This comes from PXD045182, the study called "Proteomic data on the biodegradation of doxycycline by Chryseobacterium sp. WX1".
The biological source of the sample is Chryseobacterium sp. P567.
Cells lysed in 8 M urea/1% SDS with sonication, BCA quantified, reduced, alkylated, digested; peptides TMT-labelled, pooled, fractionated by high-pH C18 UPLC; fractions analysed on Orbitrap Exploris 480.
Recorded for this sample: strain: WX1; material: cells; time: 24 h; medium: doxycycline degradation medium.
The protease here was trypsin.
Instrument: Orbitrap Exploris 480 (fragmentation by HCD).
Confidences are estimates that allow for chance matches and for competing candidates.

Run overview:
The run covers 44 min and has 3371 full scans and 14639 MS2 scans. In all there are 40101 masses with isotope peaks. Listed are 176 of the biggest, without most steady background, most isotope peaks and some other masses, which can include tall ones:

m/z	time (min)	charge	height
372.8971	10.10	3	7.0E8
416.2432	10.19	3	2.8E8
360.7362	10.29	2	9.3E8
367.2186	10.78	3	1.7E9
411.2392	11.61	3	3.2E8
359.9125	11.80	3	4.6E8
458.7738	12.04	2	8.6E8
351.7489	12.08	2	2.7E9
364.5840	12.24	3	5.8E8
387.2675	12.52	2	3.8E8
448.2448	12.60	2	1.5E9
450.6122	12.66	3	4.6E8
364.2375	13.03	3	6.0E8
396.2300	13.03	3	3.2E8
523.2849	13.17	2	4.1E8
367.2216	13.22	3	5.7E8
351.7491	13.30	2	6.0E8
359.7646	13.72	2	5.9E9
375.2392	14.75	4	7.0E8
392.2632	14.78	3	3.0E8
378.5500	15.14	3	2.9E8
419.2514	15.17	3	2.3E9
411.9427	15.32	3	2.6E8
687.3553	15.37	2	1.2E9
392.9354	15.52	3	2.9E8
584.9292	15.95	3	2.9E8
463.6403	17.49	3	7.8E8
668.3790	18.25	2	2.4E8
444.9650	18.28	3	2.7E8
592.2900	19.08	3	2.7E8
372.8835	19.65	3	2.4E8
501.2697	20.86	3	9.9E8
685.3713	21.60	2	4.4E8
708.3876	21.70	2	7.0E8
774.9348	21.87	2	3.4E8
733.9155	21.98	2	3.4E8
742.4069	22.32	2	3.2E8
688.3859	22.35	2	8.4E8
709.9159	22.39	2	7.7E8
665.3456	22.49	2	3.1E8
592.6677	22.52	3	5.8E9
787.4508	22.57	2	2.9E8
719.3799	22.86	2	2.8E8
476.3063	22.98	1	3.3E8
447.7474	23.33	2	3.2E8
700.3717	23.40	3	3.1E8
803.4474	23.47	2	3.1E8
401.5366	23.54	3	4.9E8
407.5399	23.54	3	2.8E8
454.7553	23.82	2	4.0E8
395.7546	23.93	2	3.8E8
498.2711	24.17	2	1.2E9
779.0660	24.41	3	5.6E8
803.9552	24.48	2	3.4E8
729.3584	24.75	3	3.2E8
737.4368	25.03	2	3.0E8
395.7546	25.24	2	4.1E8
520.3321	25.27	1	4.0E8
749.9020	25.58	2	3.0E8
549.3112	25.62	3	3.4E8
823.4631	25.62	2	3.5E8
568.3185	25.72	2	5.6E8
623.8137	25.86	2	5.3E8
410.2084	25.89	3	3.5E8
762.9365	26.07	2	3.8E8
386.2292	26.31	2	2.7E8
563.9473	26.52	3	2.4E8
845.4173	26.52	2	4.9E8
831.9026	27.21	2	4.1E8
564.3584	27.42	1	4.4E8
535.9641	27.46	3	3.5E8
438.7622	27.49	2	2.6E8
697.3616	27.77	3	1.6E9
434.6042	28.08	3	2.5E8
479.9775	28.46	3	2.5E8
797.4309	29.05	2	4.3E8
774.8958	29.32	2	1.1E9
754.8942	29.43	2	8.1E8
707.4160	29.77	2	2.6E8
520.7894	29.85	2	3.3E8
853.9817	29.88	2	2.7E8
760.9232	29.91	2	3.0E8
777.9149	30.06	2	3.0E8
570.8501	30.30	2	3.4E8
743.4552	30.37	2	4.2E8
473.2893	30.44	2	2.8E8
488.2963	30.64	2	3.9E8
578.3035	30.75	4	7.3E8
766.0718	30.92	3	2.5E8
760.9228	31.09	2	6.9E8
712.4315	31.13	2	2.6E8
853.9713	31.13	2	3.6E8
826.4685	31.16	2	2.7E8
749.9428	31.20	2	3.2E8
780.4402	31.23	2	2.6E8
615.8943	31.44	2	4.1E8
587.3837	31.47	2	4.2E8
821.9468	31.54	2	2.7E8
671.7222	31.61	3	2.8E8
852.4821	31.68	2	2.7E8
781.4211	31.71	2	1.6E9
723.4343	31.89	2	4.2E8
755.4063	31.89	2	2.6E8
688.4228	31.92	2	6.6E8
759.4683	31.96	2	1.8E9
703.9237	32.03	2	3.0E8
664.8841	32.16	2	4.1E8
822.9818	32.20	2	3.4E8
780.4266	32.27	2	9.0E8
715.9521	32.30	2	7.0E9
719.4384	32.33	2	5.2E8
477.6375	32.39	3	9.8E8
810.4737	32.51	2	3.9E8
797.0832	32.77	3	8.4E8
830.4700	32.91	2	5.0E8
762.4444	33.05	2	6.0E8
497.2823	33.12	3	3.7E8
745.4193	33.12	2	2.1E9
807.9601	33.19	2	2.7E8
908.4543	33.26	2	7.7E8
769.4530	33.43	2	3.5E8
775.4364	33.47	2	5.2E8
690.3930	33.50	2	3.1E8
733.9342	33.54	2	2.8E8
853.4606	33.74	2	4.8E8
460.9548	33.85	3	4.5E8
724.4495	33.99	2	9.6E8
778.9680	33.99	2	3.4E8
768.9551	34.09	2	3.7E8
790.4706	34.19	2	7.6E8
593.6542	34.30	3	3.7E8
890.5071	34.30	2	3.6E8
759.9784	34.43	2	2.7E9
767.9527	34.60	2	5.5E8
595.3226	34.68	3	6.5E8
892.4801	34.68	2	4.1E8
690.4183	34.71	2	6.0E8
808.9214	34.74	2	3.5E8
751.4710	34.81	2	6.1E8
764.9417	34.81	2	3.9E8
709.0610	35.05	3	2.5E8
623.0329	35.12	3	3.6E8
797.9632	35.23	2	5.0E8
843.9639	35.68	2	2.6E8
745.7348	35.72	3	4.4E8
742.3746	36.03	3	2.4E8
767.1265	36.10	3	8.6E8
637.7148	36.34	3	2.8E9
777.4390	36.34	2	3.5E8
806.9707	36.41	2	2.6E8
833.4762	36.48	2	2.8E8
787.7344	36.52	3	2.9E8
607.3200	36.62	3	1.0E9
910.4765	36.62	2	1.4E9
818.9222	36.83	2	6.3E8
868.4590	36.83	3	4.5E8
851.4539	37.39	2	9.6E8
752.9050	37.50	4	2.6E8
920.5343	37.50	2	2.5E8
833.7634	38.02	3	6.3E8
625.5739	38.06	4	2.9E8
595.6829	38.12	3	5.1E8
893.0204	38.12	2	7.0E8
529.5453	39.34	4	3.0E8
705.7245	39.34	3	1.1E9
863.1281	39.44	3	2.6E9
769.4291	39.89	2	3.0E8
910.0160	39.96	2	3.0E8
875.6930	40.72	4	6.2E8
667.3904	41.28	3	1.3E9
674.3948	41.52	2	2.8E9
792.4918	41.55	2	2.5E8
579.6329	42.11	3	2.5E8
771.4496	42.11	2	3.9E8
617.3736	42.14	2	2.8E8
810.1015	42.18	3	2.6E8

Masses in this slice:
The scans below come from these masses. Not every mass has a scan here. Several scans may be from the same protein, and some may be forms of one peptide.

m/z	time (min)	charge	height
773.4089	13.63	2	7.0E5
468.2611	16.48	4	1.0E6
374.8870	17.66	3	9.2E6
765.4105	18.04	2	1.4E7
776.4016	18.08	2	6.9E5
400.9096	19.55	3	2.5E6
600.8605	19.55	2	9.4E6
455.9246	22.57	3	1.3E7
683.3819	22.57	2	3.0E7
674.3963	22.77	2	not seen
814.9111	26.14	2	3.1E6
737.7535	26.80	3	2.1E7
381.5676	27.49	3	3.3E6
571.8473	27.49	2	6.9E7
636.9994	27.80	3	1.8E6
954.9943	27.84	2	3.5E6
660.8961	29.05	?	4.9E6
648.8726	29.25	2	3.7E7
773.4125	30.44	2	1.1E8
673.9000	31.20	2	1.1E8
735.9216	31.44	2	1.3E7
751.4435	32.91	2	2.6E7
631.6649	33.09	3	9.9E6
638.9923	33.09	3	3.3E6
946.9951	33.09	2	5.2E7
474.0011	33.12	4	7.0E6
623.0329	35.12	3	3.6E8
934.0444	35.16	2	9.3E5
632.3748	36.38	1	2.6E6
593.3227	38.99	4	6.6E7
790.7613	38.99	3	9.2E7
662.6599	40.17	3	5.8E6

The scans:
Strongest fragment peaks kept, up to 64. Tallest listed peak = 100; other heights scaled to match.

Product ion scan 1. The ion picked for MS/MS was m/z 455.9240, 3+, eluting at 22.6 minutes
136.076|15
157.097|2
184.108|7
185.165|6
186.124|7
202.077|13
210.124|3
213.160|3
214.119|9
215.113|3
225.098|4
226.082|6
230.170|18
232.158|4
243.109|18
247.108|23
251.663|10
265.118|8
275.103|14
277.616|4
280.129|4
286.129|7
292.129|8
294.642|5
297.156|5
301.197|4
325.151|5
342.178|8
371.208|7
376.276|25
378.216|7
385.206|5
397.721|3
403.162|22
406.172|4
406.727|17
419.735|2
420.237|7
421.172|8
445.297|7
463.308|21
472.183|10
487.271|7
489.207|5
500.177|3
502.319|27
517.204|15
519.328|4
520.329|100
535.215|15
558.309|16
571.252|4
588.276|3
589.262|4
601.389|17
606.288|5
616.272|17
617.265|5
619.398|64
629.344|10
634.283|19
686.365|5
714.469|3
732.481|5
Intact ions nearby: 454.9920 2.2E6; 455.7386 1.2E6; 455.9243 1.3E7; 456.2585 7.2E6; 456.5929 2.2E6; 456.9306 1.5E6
Assigned peaks:
y3: 520.329
y4: 619.398
y3-H2O: 502.319
y1: 376.276
b3-H2O: 403.162
y2: 463.308
b5: 634.283
QN internal: 243.109
tag ion: 230.170
b5-H2O: 616.272
y4-H2O: 601.389
b4-H2O: 517.204
b4: 535.215
immonium Y: 136.076
b2-H2O: 275.103
y3-H2O(2+): 251.663
NV internal: 214.119
a2: 265.118
b3: 421.172
YQ internal: 292.129
QNV internal: 342.178
NV-CO internal: 186.124
y2-H2O: 445.297
VI-CO internal: 185.165
a5: 606.288
y5: 732.481
y4-H2O(2+): 301.197
YQN internal: 406.172
y2(2+): 232.158
y5-H2O: 714.469
VI internal: 213.160
QN-CO internal: 215.113
VG internal: 157.097
Sequence: EYQNVIVGSK(tmt)
Confidence in the match: confident
Source protein: DNA-directed RNA polymerase subunit beta' (rpoC, A0A411DI51, Chryseobacterium indologenes)

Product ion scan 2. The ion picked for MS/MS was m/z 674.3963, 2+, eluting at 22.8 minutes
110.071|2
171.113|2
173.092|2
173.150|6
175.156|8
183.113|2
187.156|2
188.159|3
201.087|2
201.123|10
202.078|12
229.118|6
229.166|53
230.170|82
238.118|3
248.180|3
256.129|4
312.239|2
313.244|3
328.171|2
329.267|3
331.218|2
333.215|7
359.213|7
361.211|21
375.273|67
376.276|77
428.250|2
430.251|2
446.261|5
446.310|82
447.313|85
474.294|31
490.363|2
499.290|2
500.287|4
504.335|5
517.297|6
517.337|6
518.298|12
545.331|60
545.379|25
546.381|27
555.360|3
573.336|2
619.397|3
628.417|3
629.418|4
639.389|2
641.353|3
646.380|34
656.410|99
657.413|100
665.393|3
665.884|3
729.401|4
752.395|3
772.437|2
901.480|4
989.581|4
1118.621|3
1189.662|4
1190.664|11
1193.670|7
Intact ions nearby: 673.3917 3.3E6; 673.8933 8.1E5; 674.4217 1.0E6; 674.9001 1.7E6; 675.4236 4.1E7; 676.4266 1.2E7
Assigned peaks:
y2: 447.313
tag ion: 230.170
y1: 376.276
b1: 359.213
y8: 989.581
b7: 901.480
b5: 729.401
precursor-H2O(2+): 665.393
precursor-NH3(2+): 665.884
y4: 619.397
a1: 331.218
b2: 430.251
Sequence: (tmt)-EAALDATAK(tmt)
Confidence in the match: fairly confident
Source protein: Dihydrolipoyl dehydrogenase (lpdA, A0A411DQB5, Chryseobacterium indologenes)

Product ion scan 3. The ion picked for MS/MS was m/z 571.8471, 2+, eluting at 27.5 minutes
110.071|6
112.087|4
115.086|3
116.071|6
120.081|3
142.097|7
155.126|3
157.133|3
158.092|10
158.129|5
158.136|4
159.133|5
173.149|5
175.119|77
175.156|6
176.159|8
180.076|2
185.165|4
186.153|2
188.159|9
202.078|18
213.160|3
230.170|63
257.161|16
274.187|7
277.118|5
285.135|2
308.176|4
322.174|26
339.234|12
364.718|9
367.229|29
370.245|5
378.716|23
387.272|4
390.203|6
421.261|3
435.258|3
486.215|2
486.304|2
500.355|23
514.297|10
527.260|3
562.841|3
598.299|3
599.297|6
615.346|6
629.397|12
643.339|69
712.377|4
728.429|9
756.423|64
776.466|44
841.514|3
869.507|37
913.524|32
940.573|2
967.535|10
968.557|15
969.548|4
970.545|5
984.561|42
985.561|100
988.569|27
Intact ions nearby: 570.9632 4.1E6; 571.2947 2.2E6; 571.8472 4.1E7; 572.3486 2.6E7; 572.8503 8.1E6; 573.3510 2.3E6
Assigned peaks:
y1: 175.119
b3: 643.339
b4: 756.423
tag ion: 230.170
y6: 776.466
b5: 869.507
b1: 367.229
y4: 500.355
b4(2+): 378.716
y2-NH3: 257.161
a1: 339.234
y5: 629.397
b2: 514.297
y1-NH3: 158.092
a4: 728.429
y2: 274.187
FEI internal: 390.203
immonium H: 110.071
a3: 615.346
y3-NH3: 370.245
FE internal: 277.118
y3: 387.272
immonium R-NH3: 112.087
IV-CO internal: 185.165
a5: 841.514
IV internal: 213.160
b5(2+): 435.258
precursor-H2O(2+): 562.841
immonium F: 120.081
a2: 486.304
Sequence: (tmt)-HFEIIVR
Confidence in the match: confident
Source protein: DNA-directed RNA polymerase subunit beta' (rpoC, A0A411DI51, Chryseobacterium indologenes)

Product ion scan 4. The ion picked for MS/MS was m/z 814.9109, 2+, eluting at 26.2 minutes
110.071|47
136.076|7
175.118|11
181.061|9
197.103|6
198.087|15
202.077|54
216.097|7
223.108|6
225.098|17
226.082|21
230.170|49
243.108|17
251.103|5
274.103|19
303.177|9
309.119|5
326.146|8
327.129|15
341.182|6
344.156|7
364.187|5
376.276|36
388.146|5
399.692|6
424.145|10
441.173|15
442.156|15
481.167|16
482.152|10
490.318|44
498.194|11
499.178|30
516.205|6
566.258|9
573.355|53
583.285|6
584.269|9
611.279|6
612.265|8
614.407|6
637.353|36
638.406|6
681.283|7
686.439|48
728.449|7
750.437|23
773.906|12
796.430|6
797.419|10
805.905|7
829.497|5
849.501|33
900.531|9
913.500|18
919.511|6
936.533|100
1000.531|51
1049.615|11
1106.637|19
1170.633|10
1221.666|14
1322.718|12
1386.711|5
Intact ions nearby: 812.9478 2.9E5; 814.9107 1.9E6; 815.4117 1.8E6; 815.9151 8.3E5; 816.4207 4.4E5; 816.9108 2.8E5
Assigned peaks:
y6-CH4SO: 936.533
y3-CH4SO: 573.355
y6: 1000.531
tag ion: 230.170
y4-CH4SO: 686.439
y2: 490.318
y1: 376.276
y3: 637.353
y5-CH4SO: 849.501
b5-NH3: 499.178
y4: 750.437
b2-NH3: 226.082
y8-CH4SO: 1106.637
TDG internal: 274.103
y5: 913.500
b2: 243.108
b2-H2O: 225.098
b4-NH3: 442.156
b3-NH3: 327.129
b4-H2O: 441.173
y9-CH4SO: 1221.666
y10-CH4SO: 1322.718
y7-CH4SO: 1049.615
b5-H2O: 498.194
y8: 1170.633
b3-H2O: 326.146
b6-NH3: 612.265
precursor-H2O(2+): 805.905
immonium Y: 136.076
b3: 344.156
b5: 516.205
b6-H2O: 611.279
NTDG internal: 388.146
y10: 1386.711
ISY internal: 364.187
Sequence: QNTDGISYLM(ox)NK(tmt)
Confidence in the match: confident
Source protein: Dihydrolipoyl dehydrogenase (lpdA, A0A411DQB5, Chryseobacterium indologenes)

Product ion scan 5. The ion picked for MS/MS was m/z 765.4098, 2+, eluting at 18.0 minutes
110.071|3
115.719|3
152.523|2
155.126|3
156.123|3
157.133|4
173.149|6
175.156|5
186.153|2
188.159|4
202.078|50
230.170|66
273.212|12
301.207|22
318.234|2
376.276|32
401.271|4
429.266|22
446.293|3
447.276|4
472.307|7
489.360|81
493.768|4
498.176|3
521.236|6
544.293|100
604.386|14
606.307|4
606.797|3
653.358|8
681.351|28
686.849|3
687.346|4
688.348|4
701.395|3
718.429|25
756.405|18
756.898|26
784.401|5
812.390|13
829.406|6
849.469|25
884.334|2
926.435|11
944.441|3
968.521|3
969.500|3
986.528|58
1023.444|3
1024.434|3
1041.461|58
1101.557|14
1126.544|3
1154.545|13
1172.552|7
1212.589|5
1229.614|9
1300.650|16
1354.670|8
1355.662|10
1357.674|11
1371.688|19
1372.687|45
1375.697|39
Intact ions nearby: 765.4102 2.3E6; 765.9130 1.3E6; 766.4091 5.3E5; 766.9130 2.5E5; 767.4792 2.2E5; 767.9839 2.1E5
Assigned peaks:
b3: 544.293
y2: 489.360
tag ion: 230.170
y6: 986.528
b7: 1041.461
y1: 376.276
b4: 681.351
precursor-NH3(2+): 756.898
y4: 718.429
y5: 849.469
b1: 301.207
b2: 429.266
precursor-H2O(2+): 756.405
y3: 604.386
y7: 1101.557
b5: 812.390
b8: 1154.545
a1: 273.212
b6: 926.435
y8: 1229.614
a4: 653.358
b7(2+): 521.236
y8-NH3: 1212.589
a5: 784.401
y6(2+): 493.768
a2: 401.271
y8-H2O(2+): 606.307
b7-NH3: 1024.434
y8-NH3(2+): 606.797
immonium H: 110.071
y6-NH3: 969.500
DHMN internal: 498.176
a8: 1126.544
b7-H2O: 1023.444
y6-H2O: 968.521
Sequence: (tmt)-AQDHMNDLK(tmt)
Confidence in the match: confident
Source protein: NH(3)-dependent NAD(+) synthetase (nadE, A0A411DJC9, Chryseobacterium indologenes)

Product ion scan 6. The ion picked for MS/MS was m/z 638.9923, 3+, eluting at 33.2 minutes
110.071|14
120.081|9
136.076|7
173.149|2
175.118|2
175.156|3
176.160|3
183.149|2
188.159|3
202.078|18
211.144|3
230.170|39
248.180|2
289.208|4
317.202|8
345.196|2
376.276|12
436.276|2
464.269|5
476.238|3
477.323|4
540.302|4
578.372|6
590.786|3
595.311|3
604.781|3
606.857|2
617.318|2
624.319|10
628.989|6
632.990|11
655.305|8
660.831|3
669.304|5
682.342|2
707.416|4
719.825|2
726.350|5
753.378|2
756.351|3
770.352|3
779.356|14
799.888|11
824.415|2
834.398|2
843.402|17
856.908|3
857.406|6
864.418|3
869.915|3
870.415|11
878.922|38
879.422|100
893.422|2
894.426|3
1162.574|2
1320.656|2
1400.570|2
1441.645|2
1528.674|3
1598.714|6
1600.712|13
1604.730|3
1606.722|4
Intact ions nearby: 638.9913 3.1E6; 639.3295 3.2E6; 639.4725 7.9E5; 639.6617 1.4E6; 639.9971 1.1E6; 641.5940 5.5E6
Assigned peaks:
tag ion: 230.170
y1: 376.276
precursor-H2O(3+): 632.990
y12(2+): 799.888
immonium F: 120.081
b1: 317.202
y3: 578.372
y11(2+): 726.350
b2: 464.269
y2: 477.323
a1: 289.208
b3: 595.311
y10(2+): 660.831
y10: 1320.656
b4: 682.342
y9(2+): 617.318
a2: 436.276
b5: 753.378
b6: 824.415
Sequence: (tmt)-SFMSAASFQETTK(tmt), carrying a sodium ion in place of a proton (+21.982 Da) at an undetermined site
Confidence in the match: fairly confident
Source protein: DNA-directed RNA polymerase subunit beta' (rpoC, A0A411DI51, Chryseobacterium indologenes)

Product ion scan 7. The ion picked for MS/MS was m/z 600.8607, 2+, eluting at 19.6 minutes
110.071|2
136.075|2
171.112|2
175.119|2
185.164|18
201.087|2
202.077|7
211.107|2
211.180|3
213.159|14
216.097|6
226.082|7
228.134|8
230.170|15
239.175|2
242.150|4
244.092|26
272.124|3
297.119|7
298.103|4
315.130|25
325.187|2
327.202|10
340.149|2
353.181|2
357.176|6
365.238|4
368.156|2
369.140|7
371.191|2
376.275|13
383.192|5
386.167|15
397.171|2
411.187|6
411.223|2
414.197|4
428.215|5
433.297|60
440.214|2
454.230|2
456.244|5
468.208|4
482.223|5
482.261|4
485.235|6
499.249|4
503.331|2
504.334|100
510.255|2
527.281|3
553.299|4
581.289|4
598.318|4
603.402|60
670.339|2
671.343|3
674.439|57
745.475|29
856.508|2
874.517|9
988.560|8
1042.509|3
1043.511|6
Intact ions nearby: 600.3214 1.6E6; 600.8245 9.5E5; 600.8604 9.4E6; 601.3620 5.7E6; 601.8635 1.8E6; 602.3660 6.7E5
Assigned peaks:
y3: 504.334
y4: 603.402
y2: 433.297
y5: 674.439
y6: 745.475
NE internal: 244.092
NEA internal: 315.130
a2: 185.164
tag ion: 230.170
NEAA internal: 386.167
b2: 213.159
y1: 376.275
b3: 327.202
y7: 874.517
LN internal: 228.134
y8: 988.560
NEA-H2O internal: 297.119
NE-H2O internal: 226.082
LNE internal: 357.176
NE-CO internal: 216.097
LNEA internal: 428.215
b4: 456.244
b6-NH3: 581.289
b6: 598.318
AAV internal: 242.150
b5: 527.281
EAA internal: 272.124
AV internal: 171.112
b5-NH3: 510.255
EAAV internal: 371.191
y7-H2O: 856.508
EA internal: 201.087
Sequence: VLNEAAVAGK(tmt)
Confidence in the match: confident
Source protein: DNA-directed RNA polymerase subunit beta' (rpoC, A0A411DI51, Chryseobacterium indologenes)

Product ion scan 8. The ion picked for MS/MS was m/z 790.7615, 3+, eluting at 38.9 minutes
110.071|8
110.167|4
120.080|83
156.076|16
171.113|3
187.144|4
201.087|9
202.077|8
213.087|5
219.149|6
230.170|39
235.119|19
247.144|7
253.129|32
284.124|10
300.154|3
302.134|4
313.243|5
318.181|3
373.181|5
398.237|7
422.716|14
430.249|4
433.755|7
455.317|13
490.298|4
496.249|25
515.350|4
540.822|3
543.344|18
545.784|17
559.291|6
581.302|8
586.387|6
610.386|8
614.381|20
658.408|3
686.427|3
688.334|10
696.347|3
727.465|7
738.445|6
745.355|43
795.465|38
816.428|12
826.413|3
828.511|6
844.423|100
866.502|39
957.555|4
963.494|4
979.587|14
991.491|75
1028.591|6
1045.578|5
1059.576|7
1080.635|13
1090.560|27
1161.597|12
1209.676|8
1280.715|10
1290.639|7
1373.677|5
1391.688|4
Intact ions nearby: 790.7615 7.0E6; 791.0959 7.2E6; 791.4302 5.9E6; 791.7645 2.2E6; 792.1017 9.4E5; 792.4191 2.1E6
Assigned peaks:
b6: 844.423
immonium F: 120.080
b7: 991.491
b5: 745.355
tag ion: 230.170
y6: 866.502
y5: 795.465
y2: 253.129
b8: 1090.560
AGQK(tmt) internal: 614.381
y2-H2O: 235.119
GQK(tmt) internal: 543.344
y1: 156.076
y7: 979.587
K(tmt)P internal: 455.317
y8: 1080.635
a6: 816.428
b9: 1161.597
b4: 688.334
AET-H2O internal: 284.124
y10: 1280.715
AE internal: 201.087
immonium H: 110.071
y3: 610.386
y9: 1209.676
b10: 1290.639
b16(2+): 1059.576
y6(2+): 433.755
y5(2+): 398.237
VF internal: 247.144
b3: 559.291
VF-CO internal: 219.149
y4: 738.445
b11-H2O: 1373.677
b2: 430.249
b11: 1391.688
a7: 963.494
AET internal: 302.134
y7(2+): 490.298
FVA internal: 318.181
VA internal: 171.113
y8(2+): 540.822
VAE internal: 300.154
b6-H2O: 826.413
Sequence: (tmt)-AEEEGVFVAETLAGQK(tmt)PH
Confidence in the match: confident
Source protein: Dihydrolipoyl dehydrogenase (lpdA, A0A411DQB5, Chryseobacterium indologenes)

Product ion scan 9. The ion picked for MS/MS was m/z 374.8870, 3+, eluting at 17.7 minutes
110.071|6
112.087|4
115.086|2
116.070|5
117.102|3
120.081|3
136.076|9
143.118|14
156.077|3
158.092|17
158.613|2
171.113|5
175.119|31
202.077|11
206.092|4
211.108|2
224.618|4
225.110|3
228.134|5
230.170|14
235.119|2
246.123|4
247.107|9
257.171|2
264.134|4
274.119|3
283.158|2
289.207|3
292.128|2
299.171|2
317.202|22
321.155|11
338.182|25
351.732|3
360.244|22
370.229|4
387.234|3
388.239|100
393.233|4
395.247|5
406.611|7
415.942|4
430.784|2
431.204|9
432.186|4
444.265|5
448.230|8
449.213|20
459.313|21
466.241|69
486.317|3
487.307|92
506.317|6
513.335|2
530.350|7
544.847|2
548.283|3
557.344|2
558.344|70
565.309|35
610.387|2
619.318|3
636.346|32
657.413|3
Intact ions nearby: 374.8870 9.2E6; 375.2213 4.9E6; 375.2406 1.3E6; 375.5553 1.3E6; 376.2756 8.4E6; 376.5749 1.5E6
Assigned peaks:
b2: 388.239
b3: 487.307
b4: 558.344
y3: 466.241
y4: 565.309
y5: 636.346
y1: 175.119
y2: 338.182
a2: 360.244
b1: 317.202
a3: 459.313
y3-NH3: 449.213
y1-NH3: 158.092
AV-CO internal: 143.118
tag ion: 230.170
y2-NH3: 321.155
immonium Y: 136.076
y3-H2O: 448.230
a4: 530.350
VQ internal: 228.134
AV internal: 171.113
b2-H2O: 370.229
QY-CO internal: 264.134
immonium R-NH3: 112.087
a1: 289.207
b5: 657.413
y4-NH3: 548.283
y5-NH3: 619.318
y3-NH3(2+): 225.110
AVQ internal: 299.171
QY internal: 292.128
y4(2+): 283.158
Sequence: (tmt)-SAVAVQYR
Confidence in the match: confident
Source protein: SPOR domain-containing protein (EG352_15740, A0A1Z3W6K3, Chryseobacterium indologenes)

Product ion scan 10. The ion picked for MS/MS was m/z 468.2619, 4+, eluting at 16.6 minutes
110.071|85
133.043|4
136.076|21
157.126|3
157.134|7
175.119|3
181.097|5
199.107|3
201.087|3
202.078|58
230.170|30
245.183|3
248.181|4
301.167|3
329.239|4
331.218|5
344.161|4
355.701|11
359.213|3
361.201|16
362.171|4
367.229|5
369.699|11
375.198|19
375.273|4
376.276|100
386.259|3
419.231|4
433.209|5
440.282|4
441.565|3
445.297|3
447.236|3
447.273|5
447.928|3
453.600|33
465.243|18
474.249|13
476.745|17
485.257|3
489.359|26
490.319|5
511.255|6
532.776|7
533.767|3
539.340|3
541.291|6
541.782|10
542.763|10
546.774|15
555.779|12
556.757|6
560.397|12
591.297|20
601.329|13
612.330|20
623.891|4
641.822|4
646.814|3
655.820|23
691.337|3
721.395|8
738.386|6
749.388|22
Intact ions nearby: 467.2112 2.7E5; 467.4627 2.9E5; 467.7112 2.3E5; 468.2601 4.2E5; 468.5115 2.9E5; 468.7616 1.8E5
Assigned peaks:
y1: 376.276
immonium H: 110.071
tag ion: 230.170
y2: 489.359
b10(2+): 655.820
b5: 749.388
immonium Y: 136.076
b9(2+): 591.297
b4: 612.330
b5(2+): 375.198
b7-H2O(2+): 465.243
b8-H2O(2+): 546.774
b7(2+): 474.249
y3: 560.397
b8(2+): 555.779
a5: 721.395
b3: 541.291
PTYA internal: 433.209
PT-H2O internal: 181.097
PTY-H2O internal: 344.161
PTY internal: 362.171
b10-H2O(2+): 646.814
y2(2+): 245.183
AE internal: 201.087
b11(2+): 691.337
PT internal: 199.107
Sequence: (tmt)-SSHAHPTYAEAIK(tmt)
Confidence in the match: confident
Source protein: Dihydrolipoyl dehydrogenase (lpdA, A0A411DQB5, Chryseobacterium indologenes)

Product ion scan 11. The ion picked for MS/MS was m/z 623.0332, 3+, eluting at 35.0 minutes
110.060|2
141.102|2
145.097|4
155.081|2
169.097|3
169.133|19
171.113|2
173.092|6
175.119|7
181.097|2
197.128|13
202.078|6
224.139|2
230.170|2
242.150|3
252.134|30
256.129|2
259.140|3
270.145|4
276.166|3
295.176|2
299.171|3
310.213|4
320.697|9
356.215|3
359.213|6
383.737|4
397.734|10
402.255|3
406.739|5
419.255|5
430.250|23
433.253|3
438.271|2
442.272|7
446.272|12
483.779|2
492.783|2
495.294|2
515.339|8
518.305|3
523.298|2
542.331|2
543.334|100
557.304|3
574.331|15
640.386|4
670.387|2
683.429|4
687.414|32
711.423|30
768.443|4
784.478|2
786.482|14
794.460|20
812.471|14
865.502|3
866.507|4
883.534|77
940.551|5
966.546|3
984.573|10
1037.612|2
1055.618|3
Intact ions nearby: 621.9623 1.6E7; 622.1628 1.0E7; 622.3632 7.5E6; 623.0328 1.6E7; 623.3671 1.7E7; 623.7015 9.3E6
Assigned peaks:
b3: 543.334
y8: 883.534
y6: 687.414
b5: 711.423
PAT-H2O internal: 252.134
b2: 430.250
b6-H2O: 794.460
PV-CO internal: 169.133
y5: 574.331
y7: 786.482
b6: 812.471
PV internal: 197.128
y4: 446.272
a3: 515.339
y1: 175.119
y8(2+): 442.272
AT internal: 173.092
b1: 359.213
AT-CO internal: 145.097
y8-NH3: 866.507
PAT internal: 270.145
a5: 683.429
b4: 640.386
PVL internal: 310.213
y5-NH3: 557.304
b8-H2O: 966.546
y10: 1055.618
LQ internal: 242.150
PA internal: 169.097
y2-NH3: 259.140
b7-H2O: 865.502
LQG internal: 299.171
y2: 276.166
a2: 402.255
tag ion: 230.170
PVLQ internal: 438.271
y10-H2O: 1037.612
PVLQG internal: 495.294
PA-CO internal: 141.102
AT-H2O internal: 155.081
GI internal: 171.113
a6: 784.478
y6-NH3: 670.387
Sequence: (tmt)-EALPATATPVLQGITR
Confidence in the match: confident
Source protein: DNA-directed RNA polymerase subunit beta' (rpoC, A0A411DI51, Chryseobacterium indologenes)

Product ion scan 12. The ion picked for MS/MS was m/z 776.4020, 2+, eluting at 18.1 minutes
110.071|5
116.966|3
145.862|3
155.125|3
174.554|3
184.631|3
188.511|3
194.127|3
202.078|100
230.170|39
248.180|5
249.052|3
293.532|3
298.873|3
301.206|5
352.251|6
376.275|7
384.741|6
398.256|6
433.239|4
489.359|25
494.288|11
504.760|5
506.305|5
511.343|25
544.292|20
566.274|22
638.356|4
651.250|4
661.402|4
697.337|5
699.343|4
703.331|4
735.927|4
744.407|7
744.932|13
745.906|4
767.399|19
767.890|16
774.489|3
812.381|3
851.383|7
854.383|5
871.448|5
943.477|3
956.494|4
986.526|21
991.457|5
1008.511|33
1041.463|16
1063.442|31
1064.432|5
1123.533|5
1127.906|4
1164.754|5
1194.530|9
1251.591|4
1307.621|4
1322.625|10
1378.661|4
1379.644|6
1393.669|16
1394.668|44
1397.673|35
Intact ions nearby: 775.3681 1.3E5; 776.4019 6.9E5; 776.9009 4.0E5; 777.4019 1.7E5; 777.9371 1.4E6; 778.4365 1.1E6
Relative to scan 5, this peptide measures about 21.98 Da heavier. Recurring here: that scan's b1, b3, b5, y1 and y2. Moved by the same mass, divided by the ion's charge: scan 5's b7 to 1063.442, y5 to 871.448, y6 to 1008.511, y6(2+) to 504.760, y7 to 1123.533.
Assigned peaks:
tag ion: 230.170
y6: 1008.511
b7: 1063.442
y2: 489.359
b3: 544.292
precursor-H2O(2+): 767.399
precursor-NH3(2+): 767.890
y1: 376.275
y6(2+): 504.760
b1: 301.206
immonium H: 110.071
y5: 871.448
y7: 1123.533
y8: 1251.591
b5: 812.381
Sequence: (tmt)-AQDHMNDLK(tmt) with a sodium ion in place of a proton (+21.982 Da) (unlocalised)
Confidence in the match: fairly confident
Source protein: NH(3)-dependent NAD(+) synthetase (nadE, A0A411DJC9, Chryseobacterium indologenes)

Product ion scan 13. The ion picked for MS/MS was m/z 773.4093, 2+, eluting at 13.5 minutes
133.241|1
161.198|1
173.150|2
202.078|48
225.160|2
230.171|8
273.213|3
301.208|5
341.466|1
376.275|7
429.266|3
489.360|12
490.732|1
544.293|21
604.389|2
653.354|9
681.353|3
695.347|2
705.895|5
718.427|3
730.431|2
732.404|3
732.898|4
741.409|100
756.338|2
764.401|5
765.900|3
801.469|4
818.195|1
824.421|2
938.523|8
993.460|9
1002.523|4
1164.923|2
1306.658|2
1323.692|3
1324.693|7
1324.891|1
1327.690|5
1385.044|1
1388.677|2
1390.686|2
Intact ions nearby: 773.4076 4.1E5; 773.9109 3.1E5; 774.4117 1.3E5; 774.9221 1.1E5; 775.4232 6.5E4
Relative to scan 5, this peptide measures about 16.00 Da heavier. Shared peaks include that scan's b1, b2, b3, b4, y1, y2, y3 and y4. Moved by the same mass: that scan's y6 to 1002.523.
Assigned peaks:
precursor-CH4SO(2+): 741.409
b3: 544.293
y2: 489.360
a4: 653.354
b7-CH4SO: 993.460
y6-CH4SO: 938.523
tag ion: 230.171
y1: 376.275
b1: 301.208
precursor-H2O(2+): 764.401
y5-CH4SO: 801.469
y6: 1002.523
y4: 718.427
a1: 273.213
b4: 681.353
b2: 429.266
y3: 604.389
Sequence: (tmt)-AQDHM(ox)NDLK(tmt)
Confidence in the match: confident
Source protein: NH(3)-dependent NAD(+) synthetase (nadE, A0A411DJC9, Chryseobacterium indologenes)

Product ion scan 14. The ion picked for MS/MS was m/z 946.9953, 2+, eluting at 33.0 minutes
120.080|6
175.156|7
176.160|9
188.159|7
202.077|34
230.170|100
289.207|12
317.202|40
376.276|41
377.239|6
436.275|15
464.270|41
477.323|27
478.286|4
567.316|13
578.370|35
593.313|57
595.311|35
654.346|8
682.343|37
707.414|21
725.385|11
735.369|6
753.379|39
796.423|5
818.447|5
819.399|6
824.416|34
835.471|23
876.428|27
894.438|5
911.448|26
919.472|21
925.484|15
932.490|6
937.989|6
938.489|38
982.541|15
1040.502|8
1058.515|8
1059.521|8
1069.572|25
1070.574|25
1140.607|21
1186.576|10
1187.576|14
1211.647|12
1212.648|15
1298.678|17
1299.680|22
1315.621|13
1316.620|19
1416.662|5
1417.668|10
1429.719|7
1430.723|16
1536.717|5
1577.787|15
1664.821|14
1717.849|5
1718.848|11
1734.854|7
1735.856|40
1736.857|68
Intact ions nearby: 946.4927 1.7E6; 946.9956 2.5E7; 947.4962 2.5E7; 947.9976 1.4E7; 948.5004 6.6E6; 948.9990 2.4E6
Relative to scan 6, this peptide measures about 21.98 Da lighter. The peaks in common include that scan's b2, b3, b4, b5, b6, y1, y2 and y3. Moved by the same mass: that scan's y10 to 1298.678.
Assigned peaks:
tag ion: 230.170
y1: 376.276
b2: 464.270
b1: 317.202
b5: 753.379
precursor-NH3(2+): 938.489
b4: 682.343
y3: 578.370
b3: 595.311
b6: 824.416
y2: 477.323
b7: 911.448
y7 M+1: 1070.574
y7: 1069.572
y5: 835.471
y10 M+1: 1299.680
y4: 707.414
y8: 1140.607
b10 M+1: 1316.620
y10: 1298.678
y9 M+1: 1212.648
a2: 436.275
y6: 982.541
b9 M+1: 1187.576
a3: 567.316
b10: 1315.621
a1: 289.207
y9: 1211.647
a5: 725.385
b9: 1186.576
b8 M+1: 1059.521
b8-H2O: 1040.502
a4: 654.346
b8: 1058.515
y11: 1429.719
precursor-H2O(2+): 937.989
immonium F: 120.080
b5-H2O: 735.369
a6: 796.423
y5-NH3: 818.447
b11: 1416.662
Sequence: (tmt)-SFMSAASFQETTK(tmt)
Confidence in the match: confident
Source protein: DNA-directed RNA polymerase subunit beta' (rpoC, A0A411DI51, Chryseobacterium indologenes)

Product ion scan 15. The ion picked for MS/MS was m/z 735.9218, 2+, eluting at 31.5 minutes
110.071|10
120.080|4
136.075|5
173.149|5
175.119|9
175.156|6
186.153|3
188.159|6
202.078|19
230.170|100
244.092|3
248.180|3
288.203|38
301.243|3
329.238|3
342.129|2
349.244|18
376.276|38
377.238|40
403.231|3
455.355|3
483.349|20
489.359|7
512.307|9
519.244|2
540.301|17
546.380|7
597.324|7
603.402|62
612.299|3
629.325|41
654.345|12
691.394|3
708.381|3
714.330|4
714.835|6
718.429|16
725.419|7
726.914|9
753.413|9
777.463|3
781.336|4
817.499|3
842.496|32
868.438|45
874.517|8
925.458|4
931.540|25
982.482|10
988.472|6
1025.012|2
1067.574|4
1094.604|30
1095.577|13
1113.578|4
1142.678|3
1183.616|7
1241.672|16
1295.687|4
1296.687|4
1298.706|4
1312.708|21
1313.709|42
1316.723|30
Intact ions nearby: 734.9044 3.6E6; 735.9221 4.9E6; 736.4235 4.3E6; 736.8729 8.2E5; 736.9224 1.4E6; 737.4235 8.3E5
Assigned peaks:
tag ion: 230.170
y4: 603.402
b6: 868.438
b1: 377.238
y1: 376.276
y9: 1094.604
y8: 931.540
a1: 349.244
b2: 540.301
y5: 718.429
b4: 654.345
b8: 982.482
b5: 753.413
a2: 512.307
precursor-H2O(2+): 726.914
y7: 874.517
b3: 597.324
y3: 546.380
a5: 725.419
y2: 489.359
immonium Y: 136.075
b7: 925.458
immonium F: 120.080
y6: 817.499
Sequence: (tmt)-FYGGVDGGLK(tmt)
Confidence in the match: confident
Source protein: TonB-dependent receptor (EU348_00040, A0A411DH30, Chryseobacterium indologenes)

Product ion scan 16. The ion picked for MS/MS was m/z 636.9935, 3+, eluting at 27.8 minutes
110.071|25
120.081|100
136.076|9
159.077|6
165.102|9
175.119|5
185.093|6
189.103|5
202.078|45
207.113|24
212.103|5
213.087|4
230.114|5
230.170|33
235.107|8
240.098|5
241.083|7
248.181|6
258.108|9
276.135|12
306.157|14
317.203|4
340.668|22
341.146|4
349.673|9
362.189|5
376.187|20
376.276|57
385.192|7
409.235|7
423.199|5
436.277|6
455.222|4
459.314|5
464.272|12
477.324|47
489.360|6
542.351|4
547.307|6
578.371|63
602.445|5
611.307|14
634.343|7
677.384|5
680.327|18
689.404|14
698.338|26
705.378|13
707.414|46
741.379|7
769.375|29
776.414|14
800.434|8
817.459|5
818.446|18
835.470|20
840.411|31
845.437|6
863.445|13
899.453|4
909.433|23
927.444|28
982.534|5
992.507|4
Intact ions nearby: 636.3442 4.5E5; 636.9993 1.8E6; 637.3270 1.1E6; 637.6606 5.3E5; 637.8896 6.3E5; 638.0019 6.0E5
Compared with scan 14, the neutral mass is about 15.98 Da heavier. Shared peaks include that scan's b1, b2, y1, y2, y3, y4, y5 and y6. Moved by the same mass: that scan's b3 to 611.307, b4 to 698.338, b5 to 769.375, b6 to 840.411, b7 to 927.444.
Assigned peaks:
immonium F: 120.081
y3: 578.371
y1: 376.276
y2: 477.324
y4: 707.414
tag ion: 230.170
b6: 840.411
b5: 769.375
b7: 927.444
b4: 698.338
SF-CO internal: 207.113
b7-H2O: 909.433
y5: 835.470
y5-NH3: 818.446
b4-H2O: 680.327
b6-CH4SO: 776.414
y4-H2O: 689.404
b3: 611.307
b5-CH4SO: 705.378
b7-CH4SO: 863.445
b2: 464.272
FQ internal: 276.135
QE internal: 258.108
SF internal: 235.107
b4-CH4SO: 634.343
a5: 741.379
y5-H2O(2+): 409.235
b3-CH4SO: 547.307
SA internal: 159.077
a2: 436.277
SAA-H2O internal: 212.103
y2-H2O: 459.314
y5-H2O: 817.459
QE-H2O internal: 240.098
SAA internal: 230.114
y6: 982.534
a7: 899.453
b1: 317.203
Sequence: (tmt)-SFM(ox)SAASFQETTK(tmt)
Confidence in the match: fairly confident
Source protein: DNA-directed RNA polymerase subunit beta' (rpoC, A0A411DI51, Chryseobacterium indologenes)

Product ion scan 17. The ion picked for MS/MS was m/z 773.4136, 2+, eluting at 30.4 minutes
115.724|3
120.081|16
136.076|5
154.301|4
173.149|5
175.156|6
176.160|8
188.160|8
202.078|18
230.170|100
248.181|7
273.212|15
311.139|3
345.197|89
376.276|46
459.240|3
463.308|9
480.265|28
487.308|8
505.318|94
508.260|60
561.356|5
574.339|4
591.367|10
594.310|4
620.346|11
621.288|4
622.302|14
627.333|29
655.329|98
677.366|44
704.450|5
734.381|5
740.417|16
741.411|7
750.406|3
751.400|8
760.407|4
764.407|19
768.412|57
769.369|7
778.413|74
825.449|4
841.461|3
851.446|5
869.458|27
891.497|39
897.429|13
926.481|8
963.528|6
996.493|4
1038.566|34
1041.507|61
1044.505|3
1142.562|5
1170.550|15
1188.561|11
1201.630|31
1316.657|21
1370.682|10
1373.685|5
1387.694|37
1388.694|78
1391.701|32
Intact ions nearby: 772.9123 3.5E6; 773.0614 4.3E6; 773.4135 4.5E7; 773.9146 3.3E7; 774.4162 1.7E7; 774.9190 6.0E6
Assigned peaks:
tag ion: 230.170
b3: 655.329
y2: 505.318
b1: 345.197
y5: 778.413
b7: 1041.507
b2: 508.260
b4: 768.412
y1: 376.276
y4: 677.366
y6: 891.497
y7: 1038.566
y8: 1201.630
a3: 627.333
a2: 480.265
b5: 869.458
precursor-H2O(2+): 764.407
a4: 740.417
immonium F: 120.081
b8: 1170.550
y3: 620.346
y2-H2O: 487.308
b6: 926.481
b5-H2O: 851.446
immonium Y: 136.076
a8: 1142.562
y5-H2O: 760.407
a5: 841.461
YF internal: 311.139
b4-H2O: 750.406
Sequence: (tmt)-DYFITGDEK(tmt)
Confidence in the match: leaning
Alternative assignments: (tmt)-DYFLTGDEK(tmt) [doubtful]
The sequence fits with Ile and with Leu.
Source protein: RNA polymerase sigma-54 factor (rpoN, A0A411DJT4, Chryseobacterium indologenes)

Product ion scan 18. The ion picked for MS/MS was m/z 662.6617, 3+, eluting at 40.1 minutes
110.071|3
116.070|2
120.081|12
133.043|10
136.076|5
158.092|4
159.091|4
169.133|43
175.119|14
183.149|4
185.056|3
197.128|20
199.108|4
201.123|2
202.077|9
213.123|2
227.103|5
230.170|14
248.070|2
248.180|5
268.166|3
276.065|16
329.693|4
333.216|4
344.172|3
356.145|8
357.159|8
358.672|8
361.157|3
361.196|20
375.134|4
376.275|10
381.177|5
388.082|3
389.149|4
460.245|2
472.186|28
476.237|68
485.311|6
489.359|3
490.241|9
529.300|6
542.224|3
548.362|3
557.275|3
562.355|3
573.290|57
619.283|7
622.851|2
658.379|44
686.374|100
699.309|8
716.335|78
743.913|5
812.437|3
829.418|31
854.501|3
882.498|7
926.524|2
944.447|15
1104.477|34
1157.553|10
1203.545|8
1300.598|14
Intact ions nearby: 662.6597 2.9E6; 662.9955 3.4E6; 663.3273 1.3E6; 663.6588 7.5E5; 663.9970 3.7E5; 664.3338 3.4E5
Assigned peaks:
b4: 686.374
y5: 716.335
b2: 476.237
b3: 573.290
a4: 658.379
PV-CO internal: 169.133
y8: 1104.477
y6: 829.418
PVC(cam)D internal: 472.186
y2: 361.196
PV internal: 197.128
C(cam)D internal: 276.065
y7: 944.447
y1: 175.119
y10: 1300.598
tag ion: 230.170
immonium C(cam): 133.043
b8: 1157.553
y3: 490.241
y5(2+): 358.672
y9: 1203.545
y5-NH3: 699.309
PVC(cam) internal: 357.159
PEE internal: 356.145
b6: 882.498
y4: 619.283
PE internal: 227.103
C(cam)DI internal: 389.149
PE-CO internal: 199.108
a1: 333.216
immonium W: 159.091
VC(cam)D internal: 375.134
y1-NH3: 158.092
a6: 854.501
y2-NH3: 344.172
PEEW internal: 542.224
C(cam)D-CO internal: 248.070
Sequence: (tmt)-MDPIPVC(cam)DIPEEWR
Confidence in the match: confident
Source protein: NH(3)-dependent NAD(+) synthetase (nadE, A0A411DJC9, Chryseobacterium indologenes)

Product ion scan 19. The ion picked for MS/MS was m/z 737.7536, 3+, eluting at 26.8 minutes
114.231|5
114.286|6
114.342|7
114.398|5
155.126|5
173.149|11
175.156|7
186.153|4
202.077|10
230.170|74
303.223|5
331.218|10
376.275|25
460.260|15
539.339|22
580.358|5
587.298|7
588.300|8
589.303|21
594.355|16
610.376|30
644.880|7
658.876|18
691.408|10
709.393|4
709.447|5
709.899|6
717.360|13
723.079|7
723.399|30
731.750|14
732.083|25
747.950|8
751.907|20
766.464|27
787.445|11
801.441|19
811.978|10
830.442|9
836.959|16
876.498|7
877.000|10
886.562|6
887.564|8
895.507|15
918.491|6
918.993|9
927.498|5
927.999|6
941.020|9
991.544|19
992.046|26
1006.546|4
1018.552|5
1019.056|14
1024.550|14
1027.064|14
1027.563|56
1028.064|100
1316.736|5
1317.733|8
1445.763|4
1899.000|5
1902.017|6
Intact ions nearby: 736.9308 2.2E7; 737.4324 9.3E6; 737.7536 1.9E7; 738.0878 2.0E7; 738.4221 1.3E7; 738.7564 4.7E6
Assigned peaks:
tag ion: 230.170
b8(2+): 723.399
y3: 610.376
y5: 766.464
precursor-NH3(3+): 732.083
y1: 376.275
y2: 539.339
b3: 589.303
b9(2+): 751.907
b10(2+): 801.441
b7(2+): 658.876
b6(2+): 594.355
b11(2+): 836.959
b2: 460.260
y6: 895.507
y7: 1024.550
precursor-H2O(3+): 731.750
b4: 717.360
y11(2+) M+1: 877.000
y8(2+): 691.408
b1: 331.218
y10(2+): 811.978
b5: 830.442
y12(2+): 941.020
b12(2+) M+1: 918.993
y9(2+): 747.950
b7 M+1: 1317.733
y11(2+): 876.498
b12(2+): 918.491
y4: 709.447
b7: 1316.736
a1: 303.223
y7-H2O: 1006.546
Sequence: (tmt)-TEEQLK(tmt)EEGVAYK(tmt)
Confidence in the match: confident
Source protein: Dihydrolipoyl dehydrogenase (lpdA, A0A411DQB5, Chryseobacterium indologenes)

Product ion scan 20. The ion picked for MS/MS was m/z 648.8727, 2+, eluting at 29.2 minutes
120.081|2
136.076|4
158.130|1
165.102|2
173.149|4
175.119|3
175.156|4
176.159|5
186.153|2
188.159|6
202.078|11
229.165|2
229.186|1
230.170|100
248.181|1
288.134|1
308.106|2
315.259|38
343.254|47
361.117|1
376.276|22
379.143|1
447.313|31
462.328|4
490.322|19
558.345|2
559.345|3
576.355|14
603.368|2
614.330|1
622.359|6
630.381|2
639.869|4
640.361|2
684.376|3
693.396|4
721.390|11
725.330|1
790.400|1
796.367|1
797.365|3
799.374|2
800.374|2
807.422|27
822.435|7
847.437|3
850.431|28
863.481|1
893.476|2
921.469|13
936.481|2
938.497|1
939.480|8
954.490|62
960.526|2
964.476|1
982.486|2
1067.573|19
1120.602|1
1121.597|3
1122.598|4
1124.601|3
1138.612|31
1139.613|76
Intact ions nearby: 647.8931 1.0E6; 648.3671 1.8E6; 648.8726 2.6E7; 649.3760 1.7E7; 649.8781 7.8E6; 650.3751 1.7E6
Assigned peaks:
tag ion: 230.170
y6: 954.490
b1: 343.254
a1: 315.259
y2: 447.313
b5: 850.431
y5: 807.422
y1: 376.276
b2: 490.322
y3: 576.355
b6: 921.469
b4: 721.390
a5: 822.435
a3: 622.359
precursor-H2O(2+): 639.869
a2: 462.328
a4: 693.396
precursor-NH3(2+): 640.361
FC(cam) internal: 308.106
immonium F: 120.081
y3-H2O: 558.345
y6-H2O: 936.481
a6: 893.476
FC(cam)A internal: 379.143
C(cam)AE internal: 361.117
y5-NH3: 790.400
Sequence: (tmt)-IFC(cam)AEAK(tmt)
Confidence in the match: tentative
Source protein: SPOR domain-containing protein (EG352_15740, A0A1Z3W6K3, Chryseobacterium indologenes), if the peptide is right

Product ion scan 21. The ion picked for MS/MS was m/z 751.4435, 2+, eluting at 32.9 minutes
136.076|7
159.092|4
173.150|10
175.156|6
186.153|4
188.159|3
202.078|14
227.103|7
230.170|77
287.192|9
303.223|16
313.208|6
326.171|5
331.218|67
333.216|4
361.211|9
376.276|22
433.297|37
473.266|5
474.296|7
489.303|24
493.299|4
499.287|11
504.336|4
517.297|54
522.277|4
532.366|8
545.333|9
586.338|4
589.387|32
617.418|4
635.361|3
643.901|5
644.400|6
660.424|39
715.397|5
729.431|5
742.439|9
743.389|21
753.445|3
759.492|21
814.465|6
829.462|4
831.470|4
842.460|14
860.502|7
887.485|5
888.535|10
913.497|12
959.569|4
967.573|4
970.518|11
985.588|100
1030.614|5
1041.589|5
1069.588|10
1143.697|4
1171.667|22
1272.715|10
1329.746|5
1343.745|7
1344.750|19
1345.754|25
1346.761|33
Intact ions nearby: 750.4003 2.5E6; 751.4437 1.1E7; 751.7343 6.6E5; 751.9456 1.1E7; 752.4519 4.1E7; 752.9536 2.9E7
Assigned peaks:
y8: 985.588
tag ion: 230.170
b1: 331.218
b2: 517.297
y5: 660.424
y2: 433.297
y4: 589.387
a2: 489.303
y1: 376.276
y9: 1171.667
b4: 743.389
y6: 759.492
a1: 303.223
b5: 842.460
b6: 913.497
b7: 970.518
b2-H2O: 499.287
b8: 1069.588
y7: 888.535
precursor-H2O(2+): 742.439
y3: 532.366
PE internal: 227.103
a5: 814.465
a4: 715.397
PEV internal: 326.171
a8: 1041.589
y9(2+): 586.338
immonium W: 159.092
y8(2+): 493.299
y8-H2O: 967.573
Sequence: (tmt)-TWPEVAGVGK(tmt)
Confidence in the match: confident
Source protein: Dihydrolipoyl dehydrogenase (lpdA, A0A411DQB5, Chryseobacterium indologenes)

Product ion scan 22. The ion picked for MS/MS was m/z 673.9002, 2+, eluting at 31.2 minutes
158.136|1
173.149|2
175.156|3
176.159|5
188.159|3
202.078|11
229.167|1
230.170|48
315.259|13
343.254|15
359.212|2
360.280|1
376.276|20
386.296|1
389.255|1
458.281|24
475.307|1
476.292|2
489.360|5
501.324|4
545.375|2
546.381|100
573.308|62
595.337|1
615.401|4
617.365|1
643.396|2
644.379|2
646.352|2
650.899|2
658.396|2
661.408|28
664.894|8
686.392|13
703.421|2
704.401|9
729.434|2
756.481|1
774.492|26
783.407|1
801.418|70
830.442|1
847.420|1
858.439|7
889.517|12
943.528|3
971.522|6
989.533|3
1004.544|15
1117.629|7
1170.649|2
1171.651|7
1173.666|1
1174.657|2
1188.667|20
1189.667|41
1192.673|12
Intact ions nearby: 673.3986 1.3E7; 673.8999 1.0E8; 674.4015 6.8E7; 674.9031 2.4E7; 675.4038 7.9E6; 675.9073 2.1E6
Assigned peaks:
y3: 546.381
b5: 801.418
b3: 573.308
tag ion: 230.170
y4: 661.408
y5: 774.492
b2: 458.281
y1: 376.276
b1: 343.254
y7: 1004.544
b4: 686.392
a1: 315.259
y6: 889.517
precursor-H2O(2+): 664.894
b6: 858.439
b7: 971.522
y2: 489.360
a7: 943.528
y4-NH3: 644.379
a4: 658.396
y4-H2O: 643.396
b5-H2O: 783.407
a6: 830.442
Sequence: (tmt)-IDDLN(deam)GLK(tmt)
Confidence in the match: confident
Source protein: DNA-directed RNA polymerase subunit beta' (rpoC, A0A411DI51, Chryseobacterium indologenes)

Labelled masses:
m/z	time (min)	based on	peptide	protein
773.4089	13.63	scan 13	(tmt)-AQDHM(ox)NDLK(tmt)	nadE
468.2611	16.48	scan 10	(tmt)-SSHAHPTYAEAIK(tmt)	lpdA
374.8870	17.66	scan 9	(tmt)-SAVAVQYR	SPOR domain-containing protein (A0A1Z3W6K3)
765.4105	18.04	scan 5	(tmt)-AQDHMNDLK(tmt)	nadE
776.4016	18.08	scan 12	(tmt)-AQDHMNDLK(tmt), carrying a sodium ion in place of a proton (+21.982 Da) at an undetermined site	nadE
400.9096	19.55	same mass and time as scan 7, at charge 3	VLNEAAVAGK(tmt)	rpoC
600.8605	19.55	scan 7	VLNEAAVAGK(tmt)	rpoC
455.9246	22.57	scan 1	EYQNVIVGSK(tmt)	rpoC
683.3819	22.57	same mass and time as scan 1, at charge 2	EYQNVIVGSK(tmt)	rpoC
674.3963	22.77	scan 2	(tmt)-EAALDATAK(tmt)	lpdA
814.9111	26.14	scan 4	QNTDGISYLM(ox)NK(tmt)	lpdA
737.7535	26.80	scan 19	(tmt)-TEEQLK(tmt)EEGVAYK(tmt)	lpdA
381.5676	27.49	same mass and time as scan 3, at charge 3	(tmt)-HFEIIVR	rpoC
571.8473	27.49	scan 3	(tmt)-HFEIIVR	rpoC
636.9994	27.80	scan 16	(tmt)-SFM(ox)SAASFQETTK(tmt)	rpoC
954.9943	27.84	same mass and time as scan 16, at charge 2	(tmt)-SFM(ox)SAASFQETTK(tmt)	rpoC
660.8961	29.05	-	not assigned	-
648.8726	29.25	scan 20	(tmt)-IFC(cam)AEAK(tmt) (uncertain)	SPOR domain-containing protein (A0A1Z3W6K3), if the peptide is right
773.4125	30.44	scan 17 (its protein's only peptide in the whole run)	(tmt)-DYFITGDEK(tmt) (I or L uncertain)	rpoN (rests on one peptide)
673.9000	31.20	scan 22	(tmt)-IDDLN(deam)GLK(tmt)	rpoC
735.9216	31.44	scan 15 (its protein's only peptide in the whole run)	(tmt)-FYGGVDGGLK(tmt)	TonB-dependent receptor (A0A411DH30) (rests on one peptide)
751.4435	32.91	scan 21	(tmt)-TWPEVAGVGK(tmt)	lpdA
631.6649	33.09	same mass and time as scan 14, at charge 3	(tmt)-SFMSAASFQETTK(tmt)	rpoC
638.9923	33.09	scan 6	(tmt)-SFMSAASFQETTK(tmt) and a sodium ion in place of a proton (+21.982 Da), position not fixed by the fragments	rpoC
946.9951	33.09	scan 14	(tmt)-SFMSAASFQETTK(tmt)	rpoC
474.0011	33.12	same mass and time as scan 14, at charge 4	(tmt)-SFMSAASFQETTK(tmt)	rpoC
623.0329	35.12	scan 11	(tmt)-EALPATATPVLQGITR	rpoC
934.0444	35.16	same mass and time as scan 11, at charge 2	(tmt)-EALPATATPVLQGITR	rpoC
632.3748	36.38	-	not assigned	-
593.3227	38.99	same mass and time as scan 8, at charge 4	(tmt)-AEEEGVFVAETLAGQK(tmt)PH	lpdA
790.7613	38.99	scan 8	(tmt)-AEEEGVFVAETLAGQK(tmt)PH	lpdA
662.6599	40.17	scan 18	(tmt)-MDPIPVC(cam)DIPEEWR	nadE

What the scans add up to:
- Scans 1, 3, 6, 7, 11, 14, 16 and 22: 6 peptides of DNA-directed RNA polymerase subunit beta' (rpoC, A0A411DI51, Chryseobacterium indologenes). These scans cover residues 1251-1257, 1336-1351, 1358-1388 and 1405-1414 of its 1421 residues.
- Scans 2, 4, 8, 10, 19 and 21: 6 peptides of Dihydrolipoyl dehydrogenase (lpdA, A0A411DQB5, Chryseobacterium indologenes). These scans cover residues 94-105, 324-341, 353-375 and 441-462 of its 467 residues.
- Scans 5, 12, 13 and 18: 2 peptides of NH(3)-dependent NAD(+) synthetase (nadE, A0A411DJC9, Chryseobacterium indologenes). These scans cover residues 67-75 and 249-262 of its 263 residues.